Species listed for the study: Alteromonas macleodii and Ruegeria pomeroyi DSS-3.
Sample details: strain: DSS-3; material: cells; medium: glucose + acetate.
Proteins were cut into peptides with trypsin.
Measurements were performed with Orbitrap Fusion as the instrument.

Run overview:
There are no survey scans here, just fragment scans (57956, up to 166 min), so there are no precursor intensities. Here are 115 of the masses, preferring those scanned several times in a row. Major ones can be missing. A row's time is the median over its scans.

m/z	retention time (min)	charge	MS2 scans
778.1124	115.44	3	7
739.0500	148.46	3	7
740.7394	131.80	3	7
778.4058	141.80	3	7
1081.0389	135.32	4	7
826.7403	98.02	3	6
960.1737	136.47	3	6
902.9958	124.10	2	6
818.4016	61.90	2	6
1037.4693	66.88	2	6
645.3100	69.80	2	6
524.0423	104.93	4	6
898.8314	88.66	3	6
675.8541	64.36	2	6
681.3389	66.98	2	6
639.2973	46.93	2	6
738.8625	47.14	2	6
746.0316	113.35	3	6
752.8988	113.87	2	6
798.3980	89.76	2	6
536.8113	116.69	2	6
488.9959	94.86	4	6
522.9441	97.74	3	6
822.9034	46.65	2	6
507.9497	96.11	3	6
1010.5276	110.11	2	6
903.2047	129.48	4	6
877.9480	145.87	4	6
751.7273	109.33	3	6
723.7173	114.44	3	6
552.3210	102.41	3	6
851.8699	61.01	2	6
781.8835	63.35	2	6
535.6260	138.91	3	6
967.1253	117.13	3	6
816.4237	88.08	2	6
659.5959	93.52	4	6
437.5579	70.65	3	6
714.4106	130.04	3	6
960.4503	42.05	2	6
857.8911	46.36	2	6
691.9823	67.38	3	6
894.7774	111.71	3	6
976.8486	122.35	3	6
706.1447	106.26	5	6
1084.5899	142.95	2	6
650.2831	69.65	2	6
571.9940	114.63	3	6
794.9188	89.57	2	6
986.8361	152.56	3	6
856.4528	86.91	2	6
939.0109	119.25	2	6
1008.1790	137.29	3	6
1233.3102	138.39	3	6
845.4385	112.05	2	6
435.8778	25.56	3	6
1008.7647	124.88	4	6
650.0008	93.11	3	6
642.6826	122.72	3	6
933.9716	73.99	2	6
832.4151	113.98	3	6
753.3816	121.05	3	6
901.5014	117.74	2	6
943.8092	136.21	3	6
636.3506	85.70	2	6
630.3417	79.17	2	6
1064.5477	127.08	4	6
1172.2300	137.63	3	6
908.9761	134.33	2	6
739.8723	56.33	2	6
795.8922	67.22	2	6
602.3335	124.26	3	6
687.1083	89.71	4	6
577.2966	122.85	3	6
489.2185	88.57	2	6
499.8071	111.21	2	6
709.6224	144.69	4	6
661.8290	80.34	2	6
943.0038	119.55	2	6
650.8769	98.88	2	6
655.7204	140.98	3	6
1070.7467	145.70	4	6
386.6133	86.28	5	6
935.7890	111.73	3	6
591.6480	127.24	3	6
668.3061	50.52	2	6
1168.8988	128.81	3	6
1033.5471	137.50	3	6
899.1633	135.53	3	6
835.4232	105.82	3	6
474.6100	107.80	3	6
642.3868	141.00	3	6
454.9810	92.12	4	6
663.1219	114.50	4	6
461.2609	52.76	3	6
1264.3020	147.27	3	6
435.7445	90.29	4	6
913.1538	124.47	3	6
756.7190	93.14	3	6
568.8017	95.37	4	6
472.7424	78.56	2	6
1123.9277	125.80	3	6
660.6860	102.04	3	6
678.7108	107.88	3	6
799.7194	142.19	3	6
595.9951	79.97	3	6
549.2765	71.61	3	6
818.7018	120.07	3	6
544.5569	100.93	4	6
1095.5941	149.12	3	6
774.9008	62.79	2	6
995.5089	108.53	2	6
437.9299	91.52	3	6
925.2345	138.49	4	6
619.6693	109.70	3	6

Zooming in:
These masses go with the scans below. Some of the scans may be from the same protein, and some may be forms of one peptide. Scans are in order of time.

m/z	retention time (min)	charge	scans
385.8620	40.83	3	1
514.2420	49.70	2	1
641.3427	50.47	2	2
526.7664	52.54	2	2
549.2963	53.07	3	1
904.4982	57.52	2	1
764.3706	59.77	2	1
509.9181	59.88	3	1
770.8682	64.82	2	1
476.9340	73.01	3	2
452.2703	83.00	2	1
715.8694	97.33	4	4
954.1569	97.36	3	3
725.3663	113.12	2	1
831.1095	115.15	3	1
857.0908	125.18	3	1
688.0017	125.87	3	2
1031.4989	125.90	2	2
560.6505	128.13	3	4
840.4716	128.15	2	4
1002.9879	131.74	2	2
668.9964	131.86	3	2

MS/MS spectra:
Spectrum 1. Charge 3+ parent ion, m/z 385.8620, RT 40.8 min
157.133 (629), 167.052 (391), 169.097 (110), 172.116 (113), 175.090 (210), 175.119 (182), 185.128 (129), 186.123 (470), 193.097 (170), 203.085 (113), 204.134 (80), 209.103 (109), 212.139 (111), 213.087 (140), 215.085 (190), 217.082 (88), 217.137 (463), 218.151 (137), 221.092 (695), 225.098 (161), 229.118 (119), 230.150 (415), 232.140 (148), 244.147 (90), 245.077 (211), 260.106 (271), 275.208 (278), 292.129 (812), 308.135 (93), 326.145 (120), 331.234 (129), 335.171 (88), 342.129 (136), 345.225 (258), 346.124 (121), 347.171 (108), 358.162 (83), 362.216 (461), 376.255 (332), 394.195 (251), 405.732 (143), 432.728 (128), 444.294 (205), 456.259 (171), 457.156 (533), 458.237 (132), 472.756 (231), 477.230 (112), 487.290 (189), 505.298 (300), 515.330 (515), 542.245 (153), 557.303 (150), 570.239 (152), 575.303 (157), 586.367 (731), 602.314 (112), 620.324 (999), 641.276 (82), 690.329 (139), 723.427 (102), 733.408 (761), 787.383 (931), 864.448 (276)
Annotated peaks: 275.208 y2 | 376.255 y3 | 505.298 y4 | 620.324 y5 | 733.408 y6 | 864.448 y7 | 432.728 y7^2 | 221.092 b2 | 292.129 b3 | 487.290 y4-H2O | 244.147 y4-H2O^2 | 602.314 y5-H2O | 193.097 a2 | 260.106 internal-GAM | 346.124 internal-DET | 358.162 internal-IDE
Candidate: YGAMIDETKK
Confidence: firm
Next best: none
Likely interfering peptide: ALGKPDEDIAK [z=3] - 185.128 b2 | 218.151 y2 | 331.234 y3 | 575.303 y5 | 690.329 y6 | 787.383 y7

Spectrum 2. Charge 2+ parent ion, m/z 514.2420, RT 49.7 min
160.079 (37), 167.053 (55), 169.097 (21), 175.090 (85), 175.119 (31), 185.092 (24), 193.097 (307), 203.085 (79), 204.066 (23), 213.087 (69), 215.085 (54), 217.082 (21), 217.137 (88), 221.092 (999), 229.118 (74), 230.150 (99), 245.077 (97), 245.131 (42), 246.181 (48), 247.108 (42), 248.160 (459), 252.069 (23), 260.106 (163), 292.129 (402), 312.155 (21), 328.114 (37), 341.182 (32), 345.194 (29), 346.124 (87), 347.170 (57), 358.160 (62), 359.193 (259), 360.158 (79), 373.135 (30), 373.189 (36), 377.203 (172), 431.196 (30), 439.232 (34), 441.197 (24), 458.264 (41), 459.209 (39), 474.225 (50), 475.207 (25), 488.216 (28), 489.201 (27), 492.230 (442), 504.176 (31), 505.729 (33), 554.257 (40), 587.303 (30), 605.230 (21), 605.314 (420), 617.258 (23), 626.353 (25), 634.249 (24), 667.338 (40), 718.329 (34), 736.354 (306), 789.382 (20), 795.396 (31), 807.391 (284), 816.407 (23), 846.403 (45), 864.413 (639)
Relative to scan 1, this peptide measures about 128.09 Da lighter. Recurring here: that scan's b2 and b3. Shifted by that mass: that scan's y3 to 248.160 (y2 here), y4 to 377.203 (y3 here), y5 to 492.230 (y4 here), y6 to 605.314 (y5 here), y7 to 736.354 (y6 here).
Annotated peaks: 248.160 y2 | 377.203 y3 | 492.230 y4 | 605.314 y5 | 736.354 y6 | 807.391 y7 | 864.413 y8 | 221.092 b2 | 292.129 b3 | 230.150 y2-H2O | 359.193 y3-H2O | 475.207 y4-NH3 | 587.303 y5-H2O | 789.382 y7-H2O | 846.403 y8-H2O | 193.097 a2 | 505.729 parent-NH3^2 | 175.090 internal-AM-CO | 203.085 internal-AM | 217.082 internal-DE-CO | 217.137 internal-MI-CO | 229.118 internal-ID | 245.077 internal-DE | 245.131 internal-MI | 260.106 internal-GAM | 328.114 internal-DET-H2O | 346.124 internal-DET | 358.160 internal-IDE | 360.158 internal-MID | 373.189 internal-GAMI | 431.196 internal-AMID | 459.209 internal-IDET | 489.201 internal-MIDE
Candidate: YGAMIDETK
Confidence: firm
Next best: none
Likely interfering peptide: MTQIDYTR [z=2] - 175.119 y1 | 439.232 y3 | 554.257 y4 | 667.338 y5 | 795.396 y6

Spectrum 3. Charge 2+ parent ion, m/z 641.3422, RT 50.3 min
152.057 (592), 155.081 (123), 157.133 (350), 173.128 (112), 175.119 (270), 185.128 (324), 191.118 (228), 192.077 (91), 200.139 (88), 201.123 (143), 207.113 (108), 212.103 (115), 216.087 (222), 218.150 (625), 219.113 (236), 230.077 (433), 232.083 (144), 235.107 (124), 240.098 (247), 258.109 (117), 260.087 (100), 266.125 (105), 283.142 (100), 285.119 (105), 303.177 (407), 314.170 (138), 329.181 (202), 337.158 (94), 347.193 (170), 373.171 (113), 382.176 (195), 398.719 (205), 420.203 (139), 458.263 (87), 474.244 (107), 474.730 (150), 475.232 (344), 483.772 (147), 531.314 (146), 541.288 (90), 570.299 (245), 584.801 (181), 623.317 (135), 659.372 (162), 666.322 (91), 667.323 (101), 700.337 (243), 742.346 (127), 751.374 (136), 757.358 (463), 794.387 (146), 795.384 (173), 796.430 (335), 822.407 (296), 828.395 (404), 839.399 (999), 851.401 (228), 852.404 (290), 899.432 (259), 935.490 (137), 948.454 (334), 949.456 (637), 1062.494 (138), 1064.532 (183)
Annotated peaks: 218.150 y2 | 347.193 y3 | 531.314 y5 | 659.372 y6 | 796.430 y7 | 398.719 y7^2 | 483.772 y9^2 | 541.288 y10^2 | 584.801 y11^2 | 201.123 b2 | 373.171 b4 | 623.317 b6 | 751.374 b7 | 822.407 b8 | 935.490 b9 | 1064.532 b10 | 200.139 y2-H2O | 329.181 y3-H2O | 173.128 a2 | 260.087 internal-SDG | 314.170 internal-AIE
Candidate: LSDGLHQAIEAK
Confidence: firm
Next best: none

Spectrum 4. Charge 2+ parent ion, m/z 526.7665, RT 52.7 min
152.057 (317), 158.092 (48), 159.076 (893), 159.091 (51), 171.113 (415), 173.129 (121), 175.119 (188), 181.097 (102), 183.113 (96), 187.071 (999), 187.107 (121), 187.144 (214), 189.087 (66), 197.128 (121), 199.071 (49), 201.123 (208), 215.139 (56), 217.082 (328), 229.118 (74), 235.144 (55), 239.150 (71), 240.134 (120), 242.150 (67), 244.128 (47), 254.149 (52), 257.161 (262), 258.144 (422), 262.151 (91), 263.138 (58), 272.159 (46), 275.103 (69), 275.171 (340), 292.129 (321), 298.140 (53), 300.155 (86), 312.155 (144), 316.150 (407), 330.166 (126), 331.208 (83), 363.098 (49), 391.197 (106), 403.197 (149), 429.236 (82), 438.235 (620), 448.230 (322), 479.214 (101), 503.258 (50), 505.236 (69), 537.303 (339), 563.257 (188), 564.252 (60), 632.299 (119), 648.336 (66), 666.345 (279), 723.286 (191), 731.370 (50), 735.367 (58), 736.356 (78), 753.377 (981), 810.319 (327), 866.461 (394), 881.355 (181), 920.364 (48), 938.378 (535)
Annotated peaks: 275.171 y2 | 438.235 y3 | 537.303 y4 | 666.345 y5 | 753.377 y6 | 866.461 y7 | 187.071 b2 | 300.155 b3 | 257.161 y2-H2O | 258.144 y2-NH3 | 648.336 y5-H2O | 735.367 y6-H2O | 736.356 y6-NH3 | 159.076 a2 | 272.159 a3 | 173.129 internal-LS-CO | 183.113 internal-LS-H2O | 189.087 internal-SE-CO | 199.071 internal-SE-H2O | 201.123 internal-LS | 217.082 internal-SE | 229.118 internal-EV | 235.144 internal-VY-CO | 263.138 internal-VY | 292.129 internal-YQ | 298.140 internal-SEV-H2O | 312.155 internal-ELS-H2O | 316.150 internal-SEV | 330.166 internal-ELS | 391.197 internal-VYQ | 429.236 internal-LSEV | 479.214 internal-SEVY
Candidate: GELSEVYQK
Confidence: firm
Next best: none
Likely interfering peptide: LGASC(+57.02)DWSR [z=2] - 171.113 b2 | 175.119 y1 | 242.150 b3 | 262.151 y2 | 448.230 y3 | 563.257 y4 | 723.286 y5 | 810.319 y6 | 881.355 y7 | 938.378 y8

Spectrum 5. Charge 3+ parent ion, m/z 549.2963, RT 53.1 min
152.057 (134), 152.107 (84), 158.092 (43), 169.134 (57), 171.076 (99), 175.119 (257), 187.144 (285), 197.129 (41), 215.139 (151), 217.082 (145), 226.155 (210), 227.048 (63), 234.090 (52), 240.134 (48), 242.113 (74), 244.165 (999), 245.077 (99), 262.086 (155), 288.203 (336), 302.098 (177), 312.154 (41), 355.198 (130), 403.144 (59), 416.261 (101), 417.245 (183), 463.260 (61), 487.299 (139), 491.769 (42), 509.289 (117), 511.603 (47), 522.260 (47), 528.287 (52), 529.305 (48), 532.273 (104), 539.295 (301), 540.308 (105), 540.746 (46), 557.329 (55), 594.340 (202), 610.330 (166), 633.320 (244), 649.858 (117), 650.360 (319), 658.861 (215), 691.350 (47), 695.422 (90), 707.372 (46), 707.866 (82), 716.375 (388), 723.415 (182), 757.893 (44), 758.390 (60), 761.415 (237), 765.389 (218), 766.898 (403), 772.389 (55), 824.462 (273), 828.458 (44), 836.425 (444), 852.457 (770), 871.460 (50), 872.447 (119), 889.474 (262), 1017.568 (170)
Annotated peaks: 175.119 y1 | 288.203 y2 | 417.245 y3 | 532.273 y4 | 633.320 y5 | 761.415 y6 | 889.474 y7 | 1017.568 y8 | 509.289 y8^2 | 594.340 y10^2 | 658.861 y11^2 | 716.375 y12^2 | 766.898 y13^2 | 511.603 y13^3 | 215.139 b2 | 158.092 y1-NH3 | 871.460 y7-H2O | 872.447 y7-NH3 | 649.858 y11-H2O^2 | 707.372 y12-H2O^2 | 707.866 y12-NH3^2 | 757.893 y13-H2O^2 | 758.390 y13-NH3^2 | 197.129 b2-H2O | 312.154 b3-H2O | 187.144 a2 | 217.082 internal-TD | 245.077 internal-DE | 302.098 internal-DEG | 403.144 internal-TDEG
Candidate: LTDEGLKQKTDELR
Confidence: firm
Next best: none
Likely interfering peptide: RLGPDALEPK [z=2] - 244.165 y2 | 539.295 b5 | 557.329 y5 | 610.330 b6 | 723.415 b7 | 852.457 b8

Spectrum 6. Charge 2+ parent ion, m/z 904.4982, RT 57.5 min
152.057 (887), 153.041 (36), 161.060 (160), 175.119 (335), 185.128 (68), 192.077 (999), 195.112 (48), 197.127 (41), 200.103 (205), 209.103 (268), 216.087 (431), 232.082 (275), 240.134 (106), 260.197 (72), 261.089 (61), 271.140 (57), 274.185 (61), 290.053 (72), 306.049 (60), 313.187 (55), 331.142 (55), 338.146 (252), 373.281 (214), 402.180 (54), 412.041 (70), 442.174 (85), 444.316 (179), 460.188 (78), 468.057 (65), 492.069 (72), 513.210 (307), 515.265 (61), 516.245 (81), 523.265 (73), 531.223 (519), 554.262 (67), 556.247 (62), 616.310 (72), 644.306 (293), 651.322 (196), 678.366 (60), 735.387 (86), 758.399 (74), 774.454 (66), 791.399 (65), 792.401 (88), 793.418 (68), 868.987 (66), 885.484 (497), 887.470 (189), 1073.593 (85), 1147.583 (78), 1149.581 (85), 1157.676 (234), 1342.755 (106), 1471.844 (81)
Annotated peaks: 678.366 y6 | 735.387 y7 | 1157.676 y11 | 1342.755 y13 | 868.987 y16^2 | 209.103 b2 | 338.146 b3 | 523.265 b5 | 651.322 b6
Candidate: AHEKGQPVLLGTTSIEK
Confidence: firm
Next best: none

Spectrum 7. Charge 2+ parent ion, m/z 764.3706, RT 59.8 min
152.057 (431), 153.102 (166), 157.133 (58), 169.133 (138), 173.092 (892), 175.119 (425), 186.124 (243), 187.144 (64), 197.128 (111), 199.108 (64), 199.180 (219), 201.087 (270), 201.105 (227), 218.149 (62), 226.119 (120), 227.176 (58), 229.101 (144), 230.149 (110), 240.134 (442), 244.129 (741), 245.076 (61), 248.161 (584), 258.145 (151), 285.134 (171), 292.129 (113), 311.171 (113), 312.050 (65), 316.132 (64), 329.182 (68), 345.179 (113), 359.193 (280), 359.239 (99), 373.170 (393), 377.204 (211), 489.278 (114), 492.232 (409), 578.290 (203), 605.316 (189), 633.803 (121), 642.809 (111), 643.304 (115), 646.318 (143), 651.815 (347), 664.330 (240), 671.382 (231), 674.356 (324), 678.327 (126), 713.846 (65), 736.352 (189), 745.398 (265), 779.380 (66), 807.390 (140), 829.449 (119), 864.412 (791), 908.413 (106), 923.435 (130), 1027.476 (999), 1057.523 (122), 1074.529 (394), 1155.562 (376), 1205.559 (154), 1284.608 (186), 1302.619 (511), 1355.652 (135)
Against scan 2, the neutral mass is about 500.26 Da heavier. Shared peaks include scan 2's y2, y3, y4, y5, y6, y7 and y8.
Annotated peaks: 248.161 y2 | 377.204 y3 | 492.232 y4 | 605.316 y5 | 736.352 y6 | 807.390 y7 | 864.412 y8 | 1027.476 y9 | 1155.562 y10 | 578.290 y10^2 | 1284.608 y11 | 642.809 y11^2 | 1355.652 y12 | 678.327 y12^2 | 713.846 y13^2 | 173.092 b2 | 244.129 b3 | 373.170 b4 | 664.330 b6 | 923.435 b9 | 230.149 y2-H2O | 359.193 y3-H2O | 633.803 y11-H2O^2 | 226.119 b3-H2O | 646.318 b6-H2O | 345.179 a4 | 201.087 internal-AE | 240.134 internal-EK-H2O | 245.076 internal-DE | 258.145 internal-EK | 292.129 internal-YGA | 311.171 internal-AEK-H2O | 329.182 internal-AEK
Candidate: TAAEKYGAMIDETK
Confidence: firm
Next best: none
Likely interfering peptide: IIPMSNQAGQSNLR [z=2] - 175.119 y1 | 227.176 b2 | 489.278 y4 | 674.356 y6 | 745.398 y7 | 1074.529 y10 | 1302.619 y12

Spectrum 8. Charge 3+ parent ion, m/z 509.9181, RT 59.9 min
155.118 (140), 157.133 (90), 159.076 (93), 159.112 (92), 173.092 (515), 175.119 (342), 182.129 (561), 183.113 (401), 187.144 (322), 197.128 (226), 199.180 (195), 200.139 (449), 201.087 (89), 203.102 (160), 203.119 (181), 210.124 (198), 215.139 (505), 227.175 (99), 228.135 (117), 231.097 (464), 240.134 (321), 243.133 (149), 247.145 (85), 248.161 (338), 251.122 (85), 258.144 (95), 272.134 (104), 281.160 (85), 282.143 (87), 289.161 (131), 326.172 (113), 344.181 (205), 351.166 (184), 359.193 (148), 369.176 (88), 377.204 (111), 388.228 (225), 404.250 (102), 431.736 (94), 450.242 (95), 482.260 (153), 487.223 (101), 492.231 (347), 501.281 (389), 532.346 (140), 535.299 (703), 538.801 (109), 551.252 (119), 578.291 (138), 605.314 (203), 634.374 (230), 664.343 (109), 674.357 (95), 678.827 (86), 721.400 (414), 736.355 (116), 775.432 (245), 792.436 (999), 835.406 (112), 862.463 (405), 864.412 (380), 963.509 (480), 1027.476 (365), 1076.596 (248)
The same neutral mass as scan 7, in a different charge state and at about the same time. Shared peaks include scan 7's y2, y3, y4, y5, y6, y8, y9 and y10^2.
Annotated peaks: 248.161 y2 | 377.204 y3 | 492.231 y4 | 605.314 y5 | 736.355 y6 | 864.412 y8 | 1027.476 y9 | 578.291 y10^2 | 173.092 b2 | 359.193 y3-H2O
Candidate: TAAEKYGAMIDETK
Confidence: firm
Next best: none

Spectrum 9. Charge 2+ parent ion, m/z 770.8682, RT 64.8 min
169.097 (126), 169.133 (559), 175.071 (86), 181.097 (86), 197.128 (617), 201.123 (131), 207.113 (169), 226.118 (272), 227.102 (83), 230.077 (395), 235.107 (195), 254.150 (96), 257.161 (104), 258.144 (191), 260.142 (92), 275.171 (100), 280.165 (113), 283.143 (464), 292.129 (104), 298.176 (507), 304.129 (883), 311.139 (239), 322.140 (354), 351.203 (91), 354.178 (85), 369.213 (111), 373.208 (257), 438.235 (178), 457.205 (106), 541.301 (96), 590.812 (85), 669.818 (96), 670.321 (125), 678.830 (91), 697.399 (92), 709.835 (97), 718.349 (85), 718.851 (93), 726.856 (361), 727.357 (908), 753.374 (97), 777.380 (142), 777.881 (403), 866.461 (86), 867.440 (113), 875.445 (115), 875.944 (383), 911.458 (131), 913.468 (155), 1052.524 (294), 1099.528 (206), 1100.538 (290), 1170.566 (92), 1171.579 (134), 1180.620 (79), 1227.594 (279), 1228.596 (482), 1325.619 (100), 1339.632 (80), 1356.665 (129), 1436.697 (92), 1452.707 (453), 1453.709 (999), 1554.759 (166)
Against scan 4, this peptide measures about 488.20 Da heavier. The peaks in common include scan 4's y2, y3, y6 and y7.
Annotated peaks: 275.171 y2 | 438.235 y3 | 753.374 y6 | 866.461 y7 | 1052.524 y9 | 1180.620 y10 | 590.812 y10^2 | 230.077 b2 | 257.161 y2-H2O | 258.144 y2-NH3
Candidate: DNMKGELSEVYQK
Confidence: good
Next best: none

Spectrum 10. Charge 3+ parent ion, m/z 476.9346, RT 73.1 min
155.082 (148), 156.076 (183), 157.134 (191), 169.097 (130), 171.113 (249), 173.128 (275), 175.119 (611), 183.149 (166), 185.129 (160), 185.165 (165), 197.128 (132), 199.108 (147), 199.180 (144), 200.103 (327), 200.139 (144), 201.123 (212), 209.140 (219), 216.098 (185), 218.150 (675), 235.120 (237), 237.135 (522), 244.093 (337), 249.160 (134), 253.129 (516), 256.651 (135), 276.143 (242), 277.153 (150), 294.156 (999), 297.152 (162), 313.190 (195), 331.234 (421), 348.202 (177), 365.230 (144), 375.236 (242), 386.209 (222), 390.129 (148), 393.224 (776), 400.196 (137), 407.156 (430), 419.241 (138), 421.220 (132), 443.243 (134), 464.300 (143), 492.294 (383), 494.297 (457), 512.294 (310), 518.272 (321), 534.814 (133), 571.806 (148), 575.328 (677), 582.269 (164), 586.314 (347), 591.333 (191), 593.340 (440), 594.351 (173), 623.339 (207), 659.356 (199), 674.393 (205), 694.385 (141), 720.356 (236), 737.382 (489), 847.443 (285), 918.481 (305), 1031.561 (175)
Annotated peaks: 218.150 y2 | 331.234 y3 | 494.297 y4 | 623.339 y5 | 737.382 y6 | 294.156 b3 | 393.224 b4 | 492.294 b5 | 593.340 b6 | 200.139 y2-H2O | 201.123 y2-NH3 | 720.356 y6-NH3 | 276.143 b3-H2O | 575.328 b6-H2O | 674.393 b7-H2O | 365.230 a4 | 464.300 a5 | 407.156 internal-NEY
Candidate: GVHVVTVNEYLAK
Confidence: firm
Next best: none

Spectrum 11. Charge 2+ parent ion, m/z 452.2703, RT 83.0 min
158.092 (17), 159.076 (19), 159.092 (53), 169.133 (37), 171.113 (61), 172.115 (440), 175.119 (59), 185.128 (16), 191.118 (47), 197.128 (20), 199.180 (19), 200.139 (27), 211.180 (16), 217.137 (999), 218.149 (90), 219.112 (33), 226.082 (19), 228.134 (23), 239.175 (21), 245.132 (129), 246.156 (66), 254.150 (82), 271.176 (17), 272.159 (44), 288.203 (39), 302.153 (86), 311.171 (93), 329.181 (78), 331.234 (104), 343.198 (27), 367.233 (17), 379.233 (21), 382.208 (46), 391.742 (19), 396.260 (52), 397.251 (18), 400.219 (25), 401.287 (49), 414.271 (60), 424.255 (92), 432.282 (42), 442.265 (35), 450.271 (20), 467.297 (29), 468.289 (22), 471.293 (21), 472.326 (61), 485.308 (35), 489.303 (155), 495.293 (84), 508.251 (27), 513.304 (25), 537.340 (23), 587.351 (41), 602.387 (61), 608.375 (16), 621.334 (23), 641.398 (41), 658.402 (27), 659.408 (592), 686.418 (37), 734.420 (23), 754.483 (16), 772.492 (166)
Annotated peaks: 218.149 y2 | 331.234 y3 | 432.282 y4 | 489.303 y5 | 602.387 y6 | 659.408 y7 | 772.492 y8 | 245.132 b2 | 302.153 b3 | 200.139 y2-H2O | 414.271 y4-H2O | 471.293 y5-H2O | 641.398 y7-H2O | 754.483 y8-H2O | 217.137 a2 | 159.076 internal-GT | 171.113 internal-LG | 185.128 internal-LA | 228.134 internal-GLG | 254.150 internal-LGT-H2O | 272.159 internal-LGT | 329.181 internal-GLGT | 343.198 internal-GTLA
Candidate: MLGLGTLAK
Confidence: firm
Next best: none

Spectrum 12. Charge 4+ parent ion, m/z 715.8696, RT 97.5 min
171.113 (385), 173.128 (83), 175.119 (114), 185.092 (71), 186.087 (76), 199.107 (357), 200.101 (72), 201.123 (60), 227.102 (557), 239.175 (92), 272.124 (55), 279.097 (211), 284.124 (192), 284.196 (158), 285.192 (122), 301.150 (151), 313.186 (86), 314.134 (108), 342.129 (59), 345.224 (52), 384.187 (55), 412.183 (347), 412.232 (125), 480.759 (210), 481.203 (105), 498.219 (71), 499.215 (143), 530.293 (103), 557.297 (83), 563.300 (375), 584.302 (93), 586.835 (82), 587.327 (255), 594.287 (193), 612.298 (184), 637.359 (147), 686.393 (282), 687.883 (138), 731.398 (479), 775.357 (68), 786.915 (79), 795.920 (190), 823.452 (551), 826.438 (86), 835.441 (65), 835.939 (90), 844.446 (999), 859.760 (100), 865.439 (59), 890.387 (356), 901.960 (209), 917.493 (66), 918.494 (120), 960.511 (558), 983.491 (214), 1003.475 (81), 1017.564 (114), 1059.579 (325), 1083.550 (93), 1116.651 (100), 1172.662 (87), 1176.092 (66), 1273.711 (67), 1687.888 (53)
Annotated peaks: 175.119 y1 | 345.224 y3 | 587.327 y5 | 686.393 y6 | 823.452 y7 | 412.232 y7^2 | 960.511 y8 | 480.759 y8^2 | 1059.579 y9 | 530.293 y9^2 | 1172.662 y10 | 586.835 y10^2 | 1273.711 y11 | 637.359 y11^2 | 687.883 y12^2 | 731.398 y13^2 | 795.920 y14^2 | 1687.888 y15 | 844.446 y15^2 | 563.300 y15^3 | 901.960 y16^2 | 983.491 y17^2 | 1083.550 y19^2 | 1176.092 y21^2 | 859.760 y23^3 | 171.113 b2 | 284.196 b3 | 786.915 y14-H2O^2 | 835.441 y15-H2O^2 | 835.939 y15-NH3^2 | 173.128 internal-SL-CO | 186.087 internal-GQ | 199.107 internal-PE-CO | 201.123 internal-SL | 227.102 internal-PE | 279.097 internal-YD | 284.124 internal-PEG | 314.134 internal-PES | 342.129 internal-DPE | 412.183 internal-PEGQ | 499.215 internal-PEGQS | 612.298 internal-PEGQSL
Candidate: GLLPEGQSLYDPESTTIVHHVNQGLR
Confidence: firm
Next best: none

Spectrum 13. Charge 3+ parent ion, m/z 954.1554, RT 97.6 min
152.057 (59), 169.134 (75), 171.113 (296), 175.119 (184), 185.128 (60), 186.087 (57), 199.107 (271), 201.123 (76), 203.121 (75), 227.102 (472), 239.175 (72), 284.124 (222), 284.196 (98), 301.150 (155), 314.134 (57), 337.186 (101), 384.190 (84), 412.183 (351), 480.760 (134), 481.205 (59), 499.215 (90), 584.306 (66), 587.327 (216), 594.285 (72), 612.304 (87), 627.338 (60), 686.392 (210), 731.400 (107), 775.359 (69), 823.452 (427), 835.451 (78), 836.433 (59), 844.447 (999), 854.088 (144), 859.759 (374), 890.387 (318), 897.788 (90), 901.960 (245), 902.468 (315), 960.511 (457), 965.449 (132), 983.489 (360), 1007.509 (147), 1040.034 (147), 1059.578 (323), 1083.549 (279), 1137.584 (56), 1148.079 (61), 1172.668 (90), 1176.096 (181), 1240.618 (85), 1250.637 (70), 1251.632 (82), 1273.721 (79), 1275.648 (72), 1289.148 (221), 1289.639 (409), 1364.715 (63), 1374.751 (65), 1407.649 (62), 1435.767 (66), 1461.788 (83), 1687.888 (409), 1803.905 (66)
Same neutral mass as scan 12, at another charge and at about the same time. Recurring here: scan 12's y13^2, y15, y15^2, y16^2, y17^2, y19^2, y21^2 and y23^3.
Annotated peaks: 175.119 y1 | 587.327 y5 | 686.392 y6 | 823.452 y7 | 960.511 y8 | 480.760 y8^2 | 1059.578 y9 | 1172.668 y10 | 1273.721 y11 | 1374.751 y12 | 1461.788 y13 | 731.400 y13^2 | 1687.888 y15 | 844.447 y15^2 | 901.960 y16^2 | 983.489 y17^2 | 1040.034 y18^2 | 1083.549 y19^2 | 1176.096 y21^2 | 1240.618 y22^2 | 1289.148 y23^2 | 859.759 y23^3 | 171.113 b2 | 284.196 b3 | 1137.584 b21^2 | 186.087 internal-GQ | 199.107 internal-PE-CO | 201.123 internal-SL | 227.102 internal-PE | 284.124 internal-PEG | 314.134 internal-PES | 412.183 internal-PEGQ | 499.215 internal-PEGQS | 902.468 y16^2 13C
Candidate: GLLPEGQSLYDPESTTIVHHVNQGLR
Confidence: firm
Next best: none

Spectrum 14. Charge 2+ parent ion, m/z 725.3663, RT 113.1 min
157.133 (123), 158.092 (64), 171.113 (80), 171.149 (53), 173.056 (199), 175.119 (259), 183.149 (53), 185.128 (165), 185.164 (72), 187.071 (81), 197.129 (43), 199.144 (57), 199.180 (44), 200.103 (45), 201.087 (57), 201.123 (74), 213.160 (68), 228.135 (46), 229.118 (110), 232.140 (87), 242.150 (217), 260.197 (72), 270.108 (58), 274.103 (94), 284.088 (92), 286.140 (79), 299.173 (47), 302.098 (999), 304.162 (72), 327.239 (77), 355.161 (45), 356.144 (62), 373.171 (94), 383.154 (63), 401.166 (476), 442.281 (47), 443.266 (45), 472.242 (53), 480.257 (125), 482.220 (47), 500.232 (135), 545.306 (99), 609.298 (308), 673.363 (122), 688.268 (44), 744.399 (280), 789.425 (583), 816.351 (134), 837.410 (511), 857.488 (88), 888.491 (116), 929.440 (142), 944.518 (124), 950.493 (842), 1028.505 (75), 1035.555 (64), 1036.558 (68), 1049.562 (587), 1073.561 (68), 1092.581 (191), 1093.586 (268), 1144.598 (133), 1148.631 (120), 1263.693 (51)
Annotated peaks: 175.119 y1 | 232.140 y2 | 480.257 y4 | 609.298 y5 | 837.410 y7 | 950.493 y8 | 1049.562 y9 | 1148.631 y10 | 173.056 b2 | 302.098 b3 | 401.166 b4 | 500.232 b5 | 158.092 y1-NH3 | 284.088 b3-H2O | 383.154 b4-H2O | 482.220 b5-H2O | 274.103 a3 | 373.171 a4 | 472.242 a5 | 171.149 internal-VV-CO | 185.164 internal-VL-CO | 187.071 internal-GE | 199.144 internal-VV | 201.123 internal-EV-CO | 213.160 internal-VL | 229.118 internal-EV | 286.140 internal-GEV
Candidate: DGEVVLIDEFTGR
Confidence: firm
Next best: none
Likely interfering peptide: KPEM(+15.99)DAQLVAESIAQQLER [z=3] - 304.162 y2 | 545.306 y4 | 673.363 y5 | 744.399 y6 | 816.351 b7 | 857.488 y7 | 929.440 b8 | 944.518 y8 | 1028.505 b9 | 1073.561 y9 | 1144.598 y10

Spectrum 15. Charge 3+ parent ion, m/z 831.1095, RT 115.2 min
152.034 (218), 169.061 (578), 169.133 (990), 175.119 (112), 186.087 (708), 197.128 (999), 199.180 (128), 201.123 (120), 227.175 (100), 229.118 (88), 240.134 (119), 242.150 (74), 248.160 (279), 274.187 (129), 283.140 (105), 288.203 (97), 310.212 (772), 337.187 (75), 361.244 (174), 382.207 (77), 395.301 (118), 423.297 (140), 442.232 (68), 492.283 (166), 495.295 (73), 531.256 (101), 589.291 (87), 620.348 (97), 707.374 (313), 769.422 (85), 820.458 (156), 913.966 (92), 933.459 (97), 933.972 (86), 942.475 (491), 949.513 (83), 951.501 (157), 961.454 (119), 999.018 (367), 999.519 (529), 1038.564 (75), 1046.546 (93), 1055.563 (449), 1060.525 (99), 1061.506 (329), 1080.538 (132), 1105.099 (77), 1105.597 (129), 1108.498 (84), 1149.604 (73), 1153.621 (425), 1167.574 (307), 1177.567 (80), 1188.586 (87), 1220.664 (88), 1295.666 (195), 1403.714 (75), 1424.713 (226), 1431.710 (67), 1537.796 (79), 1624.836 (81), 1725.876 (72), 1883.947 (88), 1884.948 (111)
Annotated peaks: 248.160 y2 | 361.244 y3 | 492.283 y4 | 620.348 y5 | 707.374 y6 | 820.458 y7 | 951.501 y8 | 1080.538 y9 | 1167.574 y10 | 1295.666 y11 | 1424.713 y12 | 1537.796 y13 | 1624.836 y14 | 1725.876 y15 | 913.966 y16^2 | 1883.947 y17 | 942.475 y17^2 | 999.018 y18^2 | 1055.563 y19^2 | 1105.099 y20^2 | 1153.621 y21^2 | 186.087 b2 | 283.140 b3 | 382.207 b4 | 495.295 b5 | 1046.546 y19-H2O^2 | 169.061 b2-NH3 | 169.133 internal-PV-CO | 197.128 internal-PV | 199.180 internal-LL-CO | 201.123 internal-SI | 227.175 internal-LL | 310.212 internal-PVL | 423.297 internal-PVLL | 999.519 y18^2 13C | 1105.597 y20^2 13C | 1884.948 y17 13C
Candidate: GQPVLLGTTSIEKSEMLSQMLTK
Confidence: firm
Next best: none

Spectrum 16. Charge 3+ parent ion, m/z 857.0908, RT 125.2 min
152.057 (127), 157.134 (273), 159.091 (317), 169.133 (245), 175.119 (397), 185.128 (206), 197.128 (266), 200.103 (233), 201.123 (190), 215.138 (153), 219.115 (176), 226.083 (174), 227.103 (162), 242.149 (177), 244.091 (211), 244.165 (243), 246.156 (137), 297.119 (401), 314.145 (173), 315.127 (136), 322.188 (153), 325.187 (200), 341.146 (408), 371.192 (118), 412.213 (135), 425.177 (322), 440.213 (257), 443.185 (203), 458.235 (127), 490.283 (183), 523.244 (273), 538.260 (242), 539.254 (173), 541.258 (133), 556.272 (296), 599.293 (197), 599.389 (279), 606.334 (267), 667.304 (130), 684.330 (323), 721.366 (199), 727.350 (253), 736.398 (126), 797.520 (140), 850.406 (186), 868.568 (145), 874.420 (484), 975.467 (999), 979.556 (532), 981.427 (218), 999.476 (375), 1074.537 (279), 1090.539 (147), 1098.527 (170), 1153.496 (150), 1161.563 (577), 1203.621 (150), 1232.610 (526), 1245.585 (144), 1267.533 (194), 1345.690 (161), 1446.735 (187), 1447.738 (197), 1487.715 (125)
Annotated peaks: 175.119 y1 | 322.188 y2 | 599.293 y4 | 727.350 y5 | 874.420 y6 | 975.467 y7 | 1074.537 y8 | 1161.563 y9 | 1232.610 y10 | 1345.690 y11 | 1446.735 y12 | 244.091 b2 | 315.127 b3 | 443.185 b4 | 556.272 b5 | 684.330 b6 | 226.083 b2-H2O | 297.119 b3-H2O | 425.177 b4-H2O | 538.260 b5-H2O | 667.304 b6-NH3 | 157.134 internal-LA-CO | 185.128 internal-LA | 197.128 internal-TL-H2O | 200.103 internal-AQ | 201.123 internal-VT | 215.138 internal-TL | 227.103 internal-PE | 242.149 internal-QI | 314.145 internal-NAQ | 341.146 internal-PEN | 440.213 internal-PENV | 541.258 internal-PENVT | 1447.738 y12 13C
Candidate: ENAQIQPENVTLASVTFQNYFR
Confidence: firm
Next best: none
Likely interfering peptide: VIDGFMAQTGDVANGDMEDGFNIR [z=3] - 606.334 y5 | 721.366 y6 | 850.406 y7 | 1153.496 y10 | 1267.533 y11

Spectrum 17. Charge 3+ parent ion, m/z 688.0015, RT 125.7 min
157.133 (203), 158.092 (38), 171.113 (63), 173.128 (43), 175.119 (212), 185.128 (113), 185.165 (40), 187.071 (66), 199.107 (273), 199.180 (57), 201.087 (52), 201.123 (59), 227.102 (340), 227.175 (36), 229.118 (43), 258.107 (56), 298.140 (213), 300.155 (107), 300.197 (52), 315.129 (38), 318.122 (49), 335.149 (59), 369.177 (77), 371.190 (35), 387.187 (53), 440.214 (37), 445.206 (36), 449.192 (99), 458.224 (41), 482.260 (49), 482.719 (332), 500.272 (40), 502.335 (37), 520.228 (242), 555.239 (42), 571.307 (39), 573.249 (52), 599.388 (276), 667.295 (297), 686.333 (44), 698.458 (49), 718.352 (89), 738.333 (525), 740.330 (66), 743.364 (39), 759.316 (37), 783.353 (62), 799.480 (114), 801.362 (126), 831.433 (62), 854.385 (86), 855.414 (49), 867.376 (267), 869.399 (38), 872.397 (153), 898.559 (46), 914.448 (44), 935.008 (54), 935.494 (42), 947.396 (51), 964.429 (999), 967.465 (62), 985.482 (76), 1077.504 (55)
Annotated peaks: 175.119 y1 | 335.149 y2 | 449.192 y3 | 520.228 y4 | 667.295 y5 | 738.333 y6 | 867.376 y7 | 964.429 y8 | 482.719 y8^2 | 1077.504 y9 | 185.128 b2 | 300.155 b3 | 573.249 b6 | 686.333 b7 | 801.362 b8 | 872.397 b9 | 985.482 b10 | 158.092 y1-NH3 | 318.122 y2-NH3 | 947.396 y8-NH3 | 555.239 b6-H2O | 783.353 b8-H2O | 854.385 b9-H2O | 967.465 b10-H2O | 157.133 a2 | 173.128 internal-SL-CO | 187.071 internal-GE | 199.107 internal-PE-CO | 199.180 internal-LL-CO | 201.087 internal-EA | 201.123 internal-SL | 227.102 internal-PE | 227.175 internal-LL | 229.118 internal-LD | 298.140 internal-PEA | 387.187 internal-GESL | 445.206 internal-PEAF
Candidate: ALDGESLDALLPEAFANC(+57.02)R
Confidence: firm
Next best: none

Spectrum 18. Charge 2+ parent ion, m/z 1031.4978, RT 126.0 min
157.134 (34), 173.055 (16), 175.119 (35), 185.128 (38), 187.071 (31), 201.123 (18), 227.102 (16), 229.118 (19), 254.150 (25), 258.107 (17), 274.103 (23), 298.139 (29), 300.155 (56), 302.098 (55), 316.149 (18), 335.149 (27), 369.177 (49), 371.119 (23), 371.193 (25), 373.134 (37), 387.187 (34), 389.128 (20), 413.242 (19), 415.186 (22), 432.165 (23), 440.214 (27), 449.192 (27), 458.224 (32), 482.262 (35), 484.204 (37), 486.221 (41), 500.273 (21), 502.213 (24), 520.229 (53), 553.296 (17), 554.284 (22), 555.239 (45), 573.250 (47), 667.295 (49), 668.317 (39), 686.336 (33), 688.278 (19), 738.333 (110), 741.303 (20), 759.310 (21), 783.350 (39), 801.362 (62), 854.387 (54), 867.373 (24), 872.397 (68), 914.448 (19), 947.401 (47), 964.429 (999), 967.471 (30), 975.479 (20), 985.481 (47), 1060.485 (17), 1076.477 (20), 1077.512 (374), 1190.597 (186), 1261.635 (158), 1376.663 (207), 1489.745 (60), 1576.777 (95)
Same neutral mass as scan 17, in a different charge state and at about the same time. The peaks in common include scan 17's y2, y3, y4, y5, y6, y7, y8 and y9.
Annotated peaks: 175.119 y1 | 335.149 y2 | 449.192 y3 | 520.229 y4 | 667.295 y5 | 738.333 y6 | 867.373 y7 | 964.429 y8 | 1077.512 y9 | 1190.597 y10 | 1261.635 y11 | 1376.663 y12 | 1489.745 y13 | 1576.777 y14 | 185.128 b2 | 300.155 b3 | 486.221 b5 | 573.250 b6 | 686.336 b7 | 801.362 b8 | 872.397 b9 | 985.481 b10 | 432.165 y3-NH3 | 947.401 y8-NH3 | 1060.485 y9-NH3 | 555.239 b6-H2O | 668.317 b7-H2O | 783.350 b8-H2O | 854.387 b9-H2O | 967.471 b10-H2O | 157.134 a2 | 458.224 a5 | 173.055 internal-DG | 187.071 internal-GE | 201.123 internal-SL | 227.102 internal-PE | 229.118 internal-LD | 274.103 internal-GES | 298.139 internal-PEA | 302.098 internal-DGE | 316.149 internal-SLD | 387.187 internal-GESL | 389.128 internal-DGES | 413.242 internal-LDAL
Candidate: ALDGESLDALLPEAFANC(+57.02)R
Confidence: firm
Next best: none

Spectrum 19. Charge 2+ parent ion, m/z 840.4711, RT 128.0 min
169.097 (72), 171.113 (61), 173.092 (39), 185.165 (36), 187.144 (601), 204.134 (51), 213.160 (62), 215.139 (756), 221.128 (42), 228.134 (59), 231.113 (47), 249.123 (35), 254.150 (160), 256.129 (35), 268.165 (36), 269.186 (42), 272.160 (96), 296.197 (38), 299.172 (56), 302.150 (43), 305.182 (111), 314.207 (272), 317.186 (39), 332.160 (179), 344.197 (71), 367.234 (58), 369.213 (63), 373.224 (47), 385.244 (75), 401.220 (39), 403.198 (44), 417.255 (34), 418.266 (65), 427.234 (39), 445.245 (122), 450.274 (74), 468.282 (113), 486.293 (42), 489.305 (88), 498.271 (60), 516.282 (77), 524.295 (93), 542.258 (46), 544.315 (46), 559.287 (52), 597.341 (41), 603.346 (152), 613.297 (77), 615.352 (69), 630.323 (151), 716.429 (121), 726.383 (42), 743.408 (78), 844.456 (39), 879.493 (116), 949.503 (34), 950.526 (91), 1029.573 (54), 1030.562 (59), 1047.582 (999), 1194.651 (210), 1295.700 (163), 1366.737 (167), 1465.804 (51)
Annotated peaks: 204.134 y2 | 305.182 y3 | 418.266 y4 | 489.305 y5 | 603.346 y6 | 716.429 y7 | 879.493 y8 | 950.526 y9 | 1047.582 y10 | 524.295 y10^2 | 1194.651 y11 | 1295.700 y12 | 1366.737 y13 | 1465.804 y14 | 215.139 b2 | 314.207 b3 | 385.244 b4 | 486.293 b5 | 1029.573 y10-H2O | 1030.562 y10-NH3 | 296.197 b3-H2O | 367.234 b4-H2O | 468.282 b5-H2O | 615.352 b6-H2O | 187.144 a2 | 169.097 internal-PA | 171.113 internal-VA | 173.092 internal-AT | 185.165 internal-LV-CO | 213.160 internal-LV | 221.128 internal-TF-CO | 228.134 internal-LN | 231.113 internal-TF-H2O | 249.123 internal-TF | 254.150 internal-VAT-H2O | 272.160 internal-VAT | 299.172 internal-LNA | 332.160 internal-PAY | 445.245 internal-PAYL | 559.287 internal-PAYLN | 630.323 internal-PAYLNA
Candidate: TLVATFPAYLNALTGK
Confidence: firm
Next best: none

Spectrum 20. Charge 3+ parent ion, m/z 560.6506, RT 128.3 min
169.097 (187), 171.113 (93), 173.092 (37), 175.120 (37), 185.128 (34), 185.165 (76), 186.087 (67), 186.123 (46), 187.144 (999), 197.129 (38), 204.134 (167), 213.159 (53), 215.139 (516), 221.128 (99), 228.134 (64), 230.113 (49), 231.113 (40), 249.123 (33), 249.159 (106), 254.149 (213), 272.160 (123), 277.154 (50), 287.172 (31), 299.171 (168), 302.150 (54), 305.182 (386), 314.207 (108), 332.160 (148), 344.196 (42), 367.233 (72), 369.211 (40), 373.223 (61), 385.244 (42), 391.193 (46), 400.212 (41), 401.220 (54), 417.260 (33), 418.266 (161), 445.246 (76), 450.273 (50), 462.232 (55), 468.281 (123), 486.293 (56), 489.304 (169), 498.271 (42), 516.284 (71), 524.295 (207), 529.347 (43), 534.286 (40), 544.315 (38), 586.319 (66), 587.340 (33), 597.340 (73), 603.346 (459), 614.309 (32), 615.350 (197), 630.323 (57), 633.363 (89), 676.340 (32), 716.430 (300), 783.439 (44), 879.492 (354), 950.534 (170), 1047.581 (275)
Same neutral mass as scan 19, at another charge and at about the same time. The peaks in common include scan 19's y4, y5, y6, y7, y8, y9, y10 and y10^2.
Annotated peaks: 204.134 y2 | 305.182 y3 | 418.266 y4 | 489.304 y5 | 603.346 y6 | 716.430 y7 | 879.492 y8 | 950.534 y9 | 1047.581 y10 | 524.295 y10^2 | 215.139 b2 | 314.207 b3 | 385.244 b4 | 486.293 b5 | 633.363 b6 | 186.123 y2-H2O | 287.172 y3-H2O | 586.319 y6-NH3 | 197.129 b2-H2O | 367.233 b4-H2O | 468.281 b5-H2O | 615.350 b6-H2O | 783.439 b8-H2O | 187.144 a2 | 169.097 internal-PA | 171.113 internal-VA | 173.092 internal-AT | 185.128 internal-AL | 185.165 internal-LV-CO | 186.087 internal-NA | 213.159 internal-LV | 221.128 internal-TF-CO | 228.134 internal-LN | 231.113 internal-TF-H2O | 249.123 internal-TF | 249.159 internal-YL-CO | 254.149 internal-VAT-H2O | 272.160 internal-VAT | 277.154 internal-YL | 299.171 internal-LNA | 332.160 internal-PAY | 445.246 internal-PAYL | 462.232 internal-AYLN | 630.323 internal-PAYLNA
Candidate: TLVATFPAYLNALTGK
Confidence: firm
Next best: none

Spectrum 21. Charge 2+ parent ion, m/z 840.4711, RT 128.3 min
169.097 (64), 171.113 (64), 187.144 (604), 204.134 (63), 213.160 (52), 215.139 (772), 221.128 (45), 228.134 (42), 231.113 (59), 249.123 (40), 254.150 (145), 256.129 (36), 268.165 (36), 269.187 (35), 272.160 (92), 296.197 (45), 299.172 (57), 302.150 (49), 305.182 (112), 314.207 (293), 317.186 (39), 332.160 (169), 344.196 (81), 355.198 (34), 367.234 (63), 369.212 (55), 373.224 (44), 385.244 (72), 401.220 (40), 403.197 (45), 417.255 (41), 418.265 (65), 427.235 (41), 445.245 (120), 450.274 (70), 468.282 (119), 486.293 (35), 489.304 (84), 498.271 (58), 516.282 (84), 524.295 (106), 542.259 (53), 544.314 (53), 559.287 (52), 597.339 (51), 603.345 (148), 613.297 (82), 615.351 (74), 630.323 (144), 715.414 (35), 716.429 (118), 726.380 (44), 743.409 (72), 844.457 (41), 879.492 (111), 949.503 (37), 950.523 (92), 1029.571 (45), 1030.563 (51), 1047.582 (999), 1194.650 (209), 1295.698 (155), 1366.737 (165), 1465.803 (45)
The same precursor as scan 19 and at about the same time. Recurring here: that scan's y8, y9, y10, y10^2, y11, y12, y13 and y14.
Annotated peaks: 204.134 y2 | 305.182 y3 | 418.265 y4 | 489.304 y5 | 603.345 y6 | 716.429 y7 | 879.492 y8 | 950.523 y9 | 1047.582 y10 | 524.295 y10^2 | 1194.650 y11 | 1295.698 y12 | 1366.737 y13 | 1465.803 y14 | 215.139 b2 | 314.207 b3 | 385.244 b4 | 486.293 b5 | 1029.571 y10-H2O | 1030.563 y10-NH3 | 296.197 b3-H2O | 367.234 b4-H2O | 468.282 b5-H2O | 615.351 b6-H2O | 187.144 a2 | 169.097 internal-PA | 171.113 internal-VA | 213.160 internal-LV | 221.128 internal-TF-CO | 228.134 internal-LN | 231.113 internal-TF-H2O | 249.123 internal-TF | 254.150 internal-VAT-H2O | 272.160 internal-VAT | 299.172 internal-LNA | 332.160 internal-PAY | 445.245 internal-PAYL | 559.287 internal-PAYLN | 630.323 internal-PAYLNA
Candidate: TLVATFPAYLNALTGK
Confidence: firm
Next best: none

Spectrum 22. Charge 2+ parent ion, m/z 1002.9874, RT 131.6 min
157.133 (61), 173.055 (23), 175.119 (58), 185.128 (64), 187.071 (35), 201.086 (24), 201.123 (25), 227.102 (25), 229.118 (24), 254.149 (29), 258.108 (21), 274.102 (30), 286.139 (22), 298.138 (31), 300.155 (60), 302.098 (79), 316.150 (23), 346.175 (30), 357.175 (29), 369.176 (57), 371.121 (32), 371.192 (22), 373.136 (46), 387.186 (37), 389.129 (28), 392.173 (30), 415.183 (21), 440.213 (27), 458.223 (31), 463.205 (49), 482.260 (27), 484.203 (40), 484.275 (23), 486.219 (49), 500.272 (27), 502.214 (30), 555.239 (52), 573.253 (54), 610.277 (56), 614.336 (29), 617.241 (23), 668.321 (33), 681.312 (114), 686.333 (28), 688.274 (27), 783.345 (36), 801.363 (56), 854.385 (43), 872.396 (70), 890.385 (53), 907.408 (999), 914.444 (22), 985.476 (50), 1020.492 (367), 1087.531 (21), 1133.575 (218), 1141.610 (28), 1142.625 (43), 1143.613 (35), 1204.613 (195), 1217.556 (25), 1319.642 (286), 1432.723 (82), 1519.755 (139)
Against scan 18, this peptide measures about 57.02 Da lighter. The peaks in common include that scan's b3, b5, b6, b7, b8, b9, b10 and y1. Moved by the same mass: that scan's y3 to 392.173, y4 to 463.205, y5 to 610.277, y6 to 681.312, y8 to 907.408.
Annotated peaks: 175.119 y1 | 392.173 y3 | 463.205 y4 | 610.277 y5 | 681.312 y6 | 907.408 y8 | 1020.492 y9 | 1133.575 y10 | 1204.613 y11 | 1319.642 y12 | 1432.723 y13 | 1519.755 y14 | 185.128 b2 | 300.155 b3 | 357.175 b4 | 486.219 b5 | 573.253 b6 | 686.333 b7 | 801.363 b8 | 872.396 b9 | 985.476 b10 | 890.385 y8-NH3 | 555.239 b6-H2O | 668.321 b7-H2O | 783.345 b8-H2O | 854.385 b9-H2O | 157.133 a2 | 458.223 a5 | 173.055 internal-DG | 187.071 internal-GE | 201.086 internal-EA | 201.123 internal-SL | 227.102 internal-PE | 229.118 internal-LD | 274.102 internal-GES | 286.139 internal-LDG | 298.138 internal-PEA | 302.098 internal-DGE | 316.150 internal-SLD | 387.186 internal-GESL | 389.129 internal-DGES | 415.183 internal-LDGE
Candidate: ALDGESLDALLPEAFANCR
Confidence: firm
Next best: none

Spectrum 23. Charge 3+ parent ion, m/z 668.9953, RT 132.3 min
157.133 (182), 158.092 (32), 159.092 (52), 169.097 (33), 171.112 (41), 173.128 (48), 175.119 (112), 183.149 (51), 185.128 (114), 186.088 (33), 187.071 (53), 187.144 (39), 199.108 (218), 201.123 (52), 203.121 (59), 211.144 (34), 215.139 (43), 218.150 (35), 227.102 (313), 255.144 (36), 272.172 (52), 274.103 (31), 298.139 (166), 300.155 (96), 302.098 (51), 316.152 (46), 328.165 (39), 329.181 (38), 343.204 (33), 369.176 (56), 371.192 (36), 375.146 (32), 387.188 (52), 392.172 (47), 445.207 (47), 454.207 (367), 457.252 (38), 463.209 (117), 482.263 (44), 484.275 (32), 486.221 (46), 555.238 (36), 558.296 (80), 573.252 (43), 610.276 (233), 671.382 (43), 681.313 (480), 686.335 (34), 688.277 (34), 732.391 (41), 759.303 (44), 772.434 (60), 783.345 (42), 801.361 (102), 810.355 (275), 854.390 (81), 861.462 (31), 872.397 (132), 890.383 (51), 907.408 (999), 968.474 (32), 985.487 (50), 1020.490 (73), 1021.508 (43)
The same neutral mass as scan 22, in a different charge state. Recurring here: that scan's b10, y1, y3, y4, y5, y6, y8 and y9.
Annotated peaks: 175.119 y1 | 392.172 y3 | 463.209 y4 | 610.276 y5 | 681.313 y6 | 810.355 y7 | 907.408 y8 | 454.207 y8^2 | 1020.490 y9 | 185.128 b2 | 300.155 b3 | 486.221 b5 | 573.252 b6 | 686.335 b7 | 801.361 b8 | 872.397 b9 | 985.487 b10 | 158.092 y1-NH3 | 375.146 y3-NH3 | 890.383 y8-NH3 | 445.207 y8-H2O^2 | 555.238 b6-H2O | 783.345 b8-H2O | 854.390 b9-H2O | 157.133 a2 | 173.128 internal-SL-CO | 183.149 internal-LP-CO | 186.088 internal-AN | 187.071 internal-GE | 199.108 internal-PE-CO | 201.123 internal-SL | 211.144 internal-LP | 227.102 internal-PE | 274.103 internal-GES | 298.139 internal-PEA | 302.098 internal-DGE | 316.152 internal-SLD | 387.188 internal-GESL
Candidate: ALDGESLDALLPEAFANCR
Confidence: firm
Next best: none

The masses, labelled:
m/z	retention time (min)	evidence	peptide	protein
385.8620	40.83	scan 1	YGAMIDETKK	secA1
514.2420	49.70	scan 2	YGAMIDETK	secA1
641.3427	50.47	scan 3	LSDGLHQAIEAK	secA1
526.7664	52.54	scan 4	GELSEVYQK	secA1
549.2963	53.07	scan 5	LTDEGLKQKTDELR	secA1
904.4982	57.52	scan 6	AHEKGQPVLLGTTSIEK	secA1
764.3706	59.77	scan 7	TAAEKYGAMIDETK	secA1
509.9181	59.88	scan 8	TAAEKYGAMIDETK	secA1
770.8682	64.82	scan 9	DNMKGELSEVYQK	secA1
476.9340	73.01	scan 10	GVHVVTVNEYLAK	secA1
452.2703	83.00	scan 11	MLGLGTLAK	secA1
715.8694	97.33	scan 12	GLLPEGQSLYDPESTTIVHHVNQGLR	secA1
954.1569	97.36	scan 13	GLLPEGQSLYDPESTTIVHHVNQGLR	secA1
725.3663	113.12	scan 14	DGEVVLIDEFTGR	secA1
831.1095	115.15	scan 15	GQPVLLGTTSIEKSEMLSQMLTK	secA1
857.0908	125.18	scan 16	ENAQIQPENVTLASVTFQNYFR	secA1
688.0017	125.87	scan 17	ALDGESLDALLPEAFANC(+57.02)R	secA1
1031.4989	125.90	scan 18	ALDGESLDALLPEAFANC(+57.02)R	secA1
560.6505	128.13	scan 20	TLVATFPAYLNALTGK	secA1
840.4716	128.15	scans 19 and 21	TLVATFPAYLNALTGK	secA1
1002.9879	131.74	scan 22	ALDGESLDALLPEAFANCR	secA1
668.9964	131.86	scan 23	ALDGESLDALLPEAFANCR	secA1

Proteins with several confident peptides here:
- Scans 1, 2, 3, 4, 5, 6, 7, 8, 9, 10, 11, 12, 13, 14, 15, 16, 17, 18, 19, 20, 21, 22 and 23: 16 peptides of Protein translocase subunit SecA 1 (secA1, Q5LWK0). These scans cover residues 1-9, 40-53, 56-74, 111-139, 191-203, 280-305, 320-332, 339-372 and 420-461 of its 901 residues.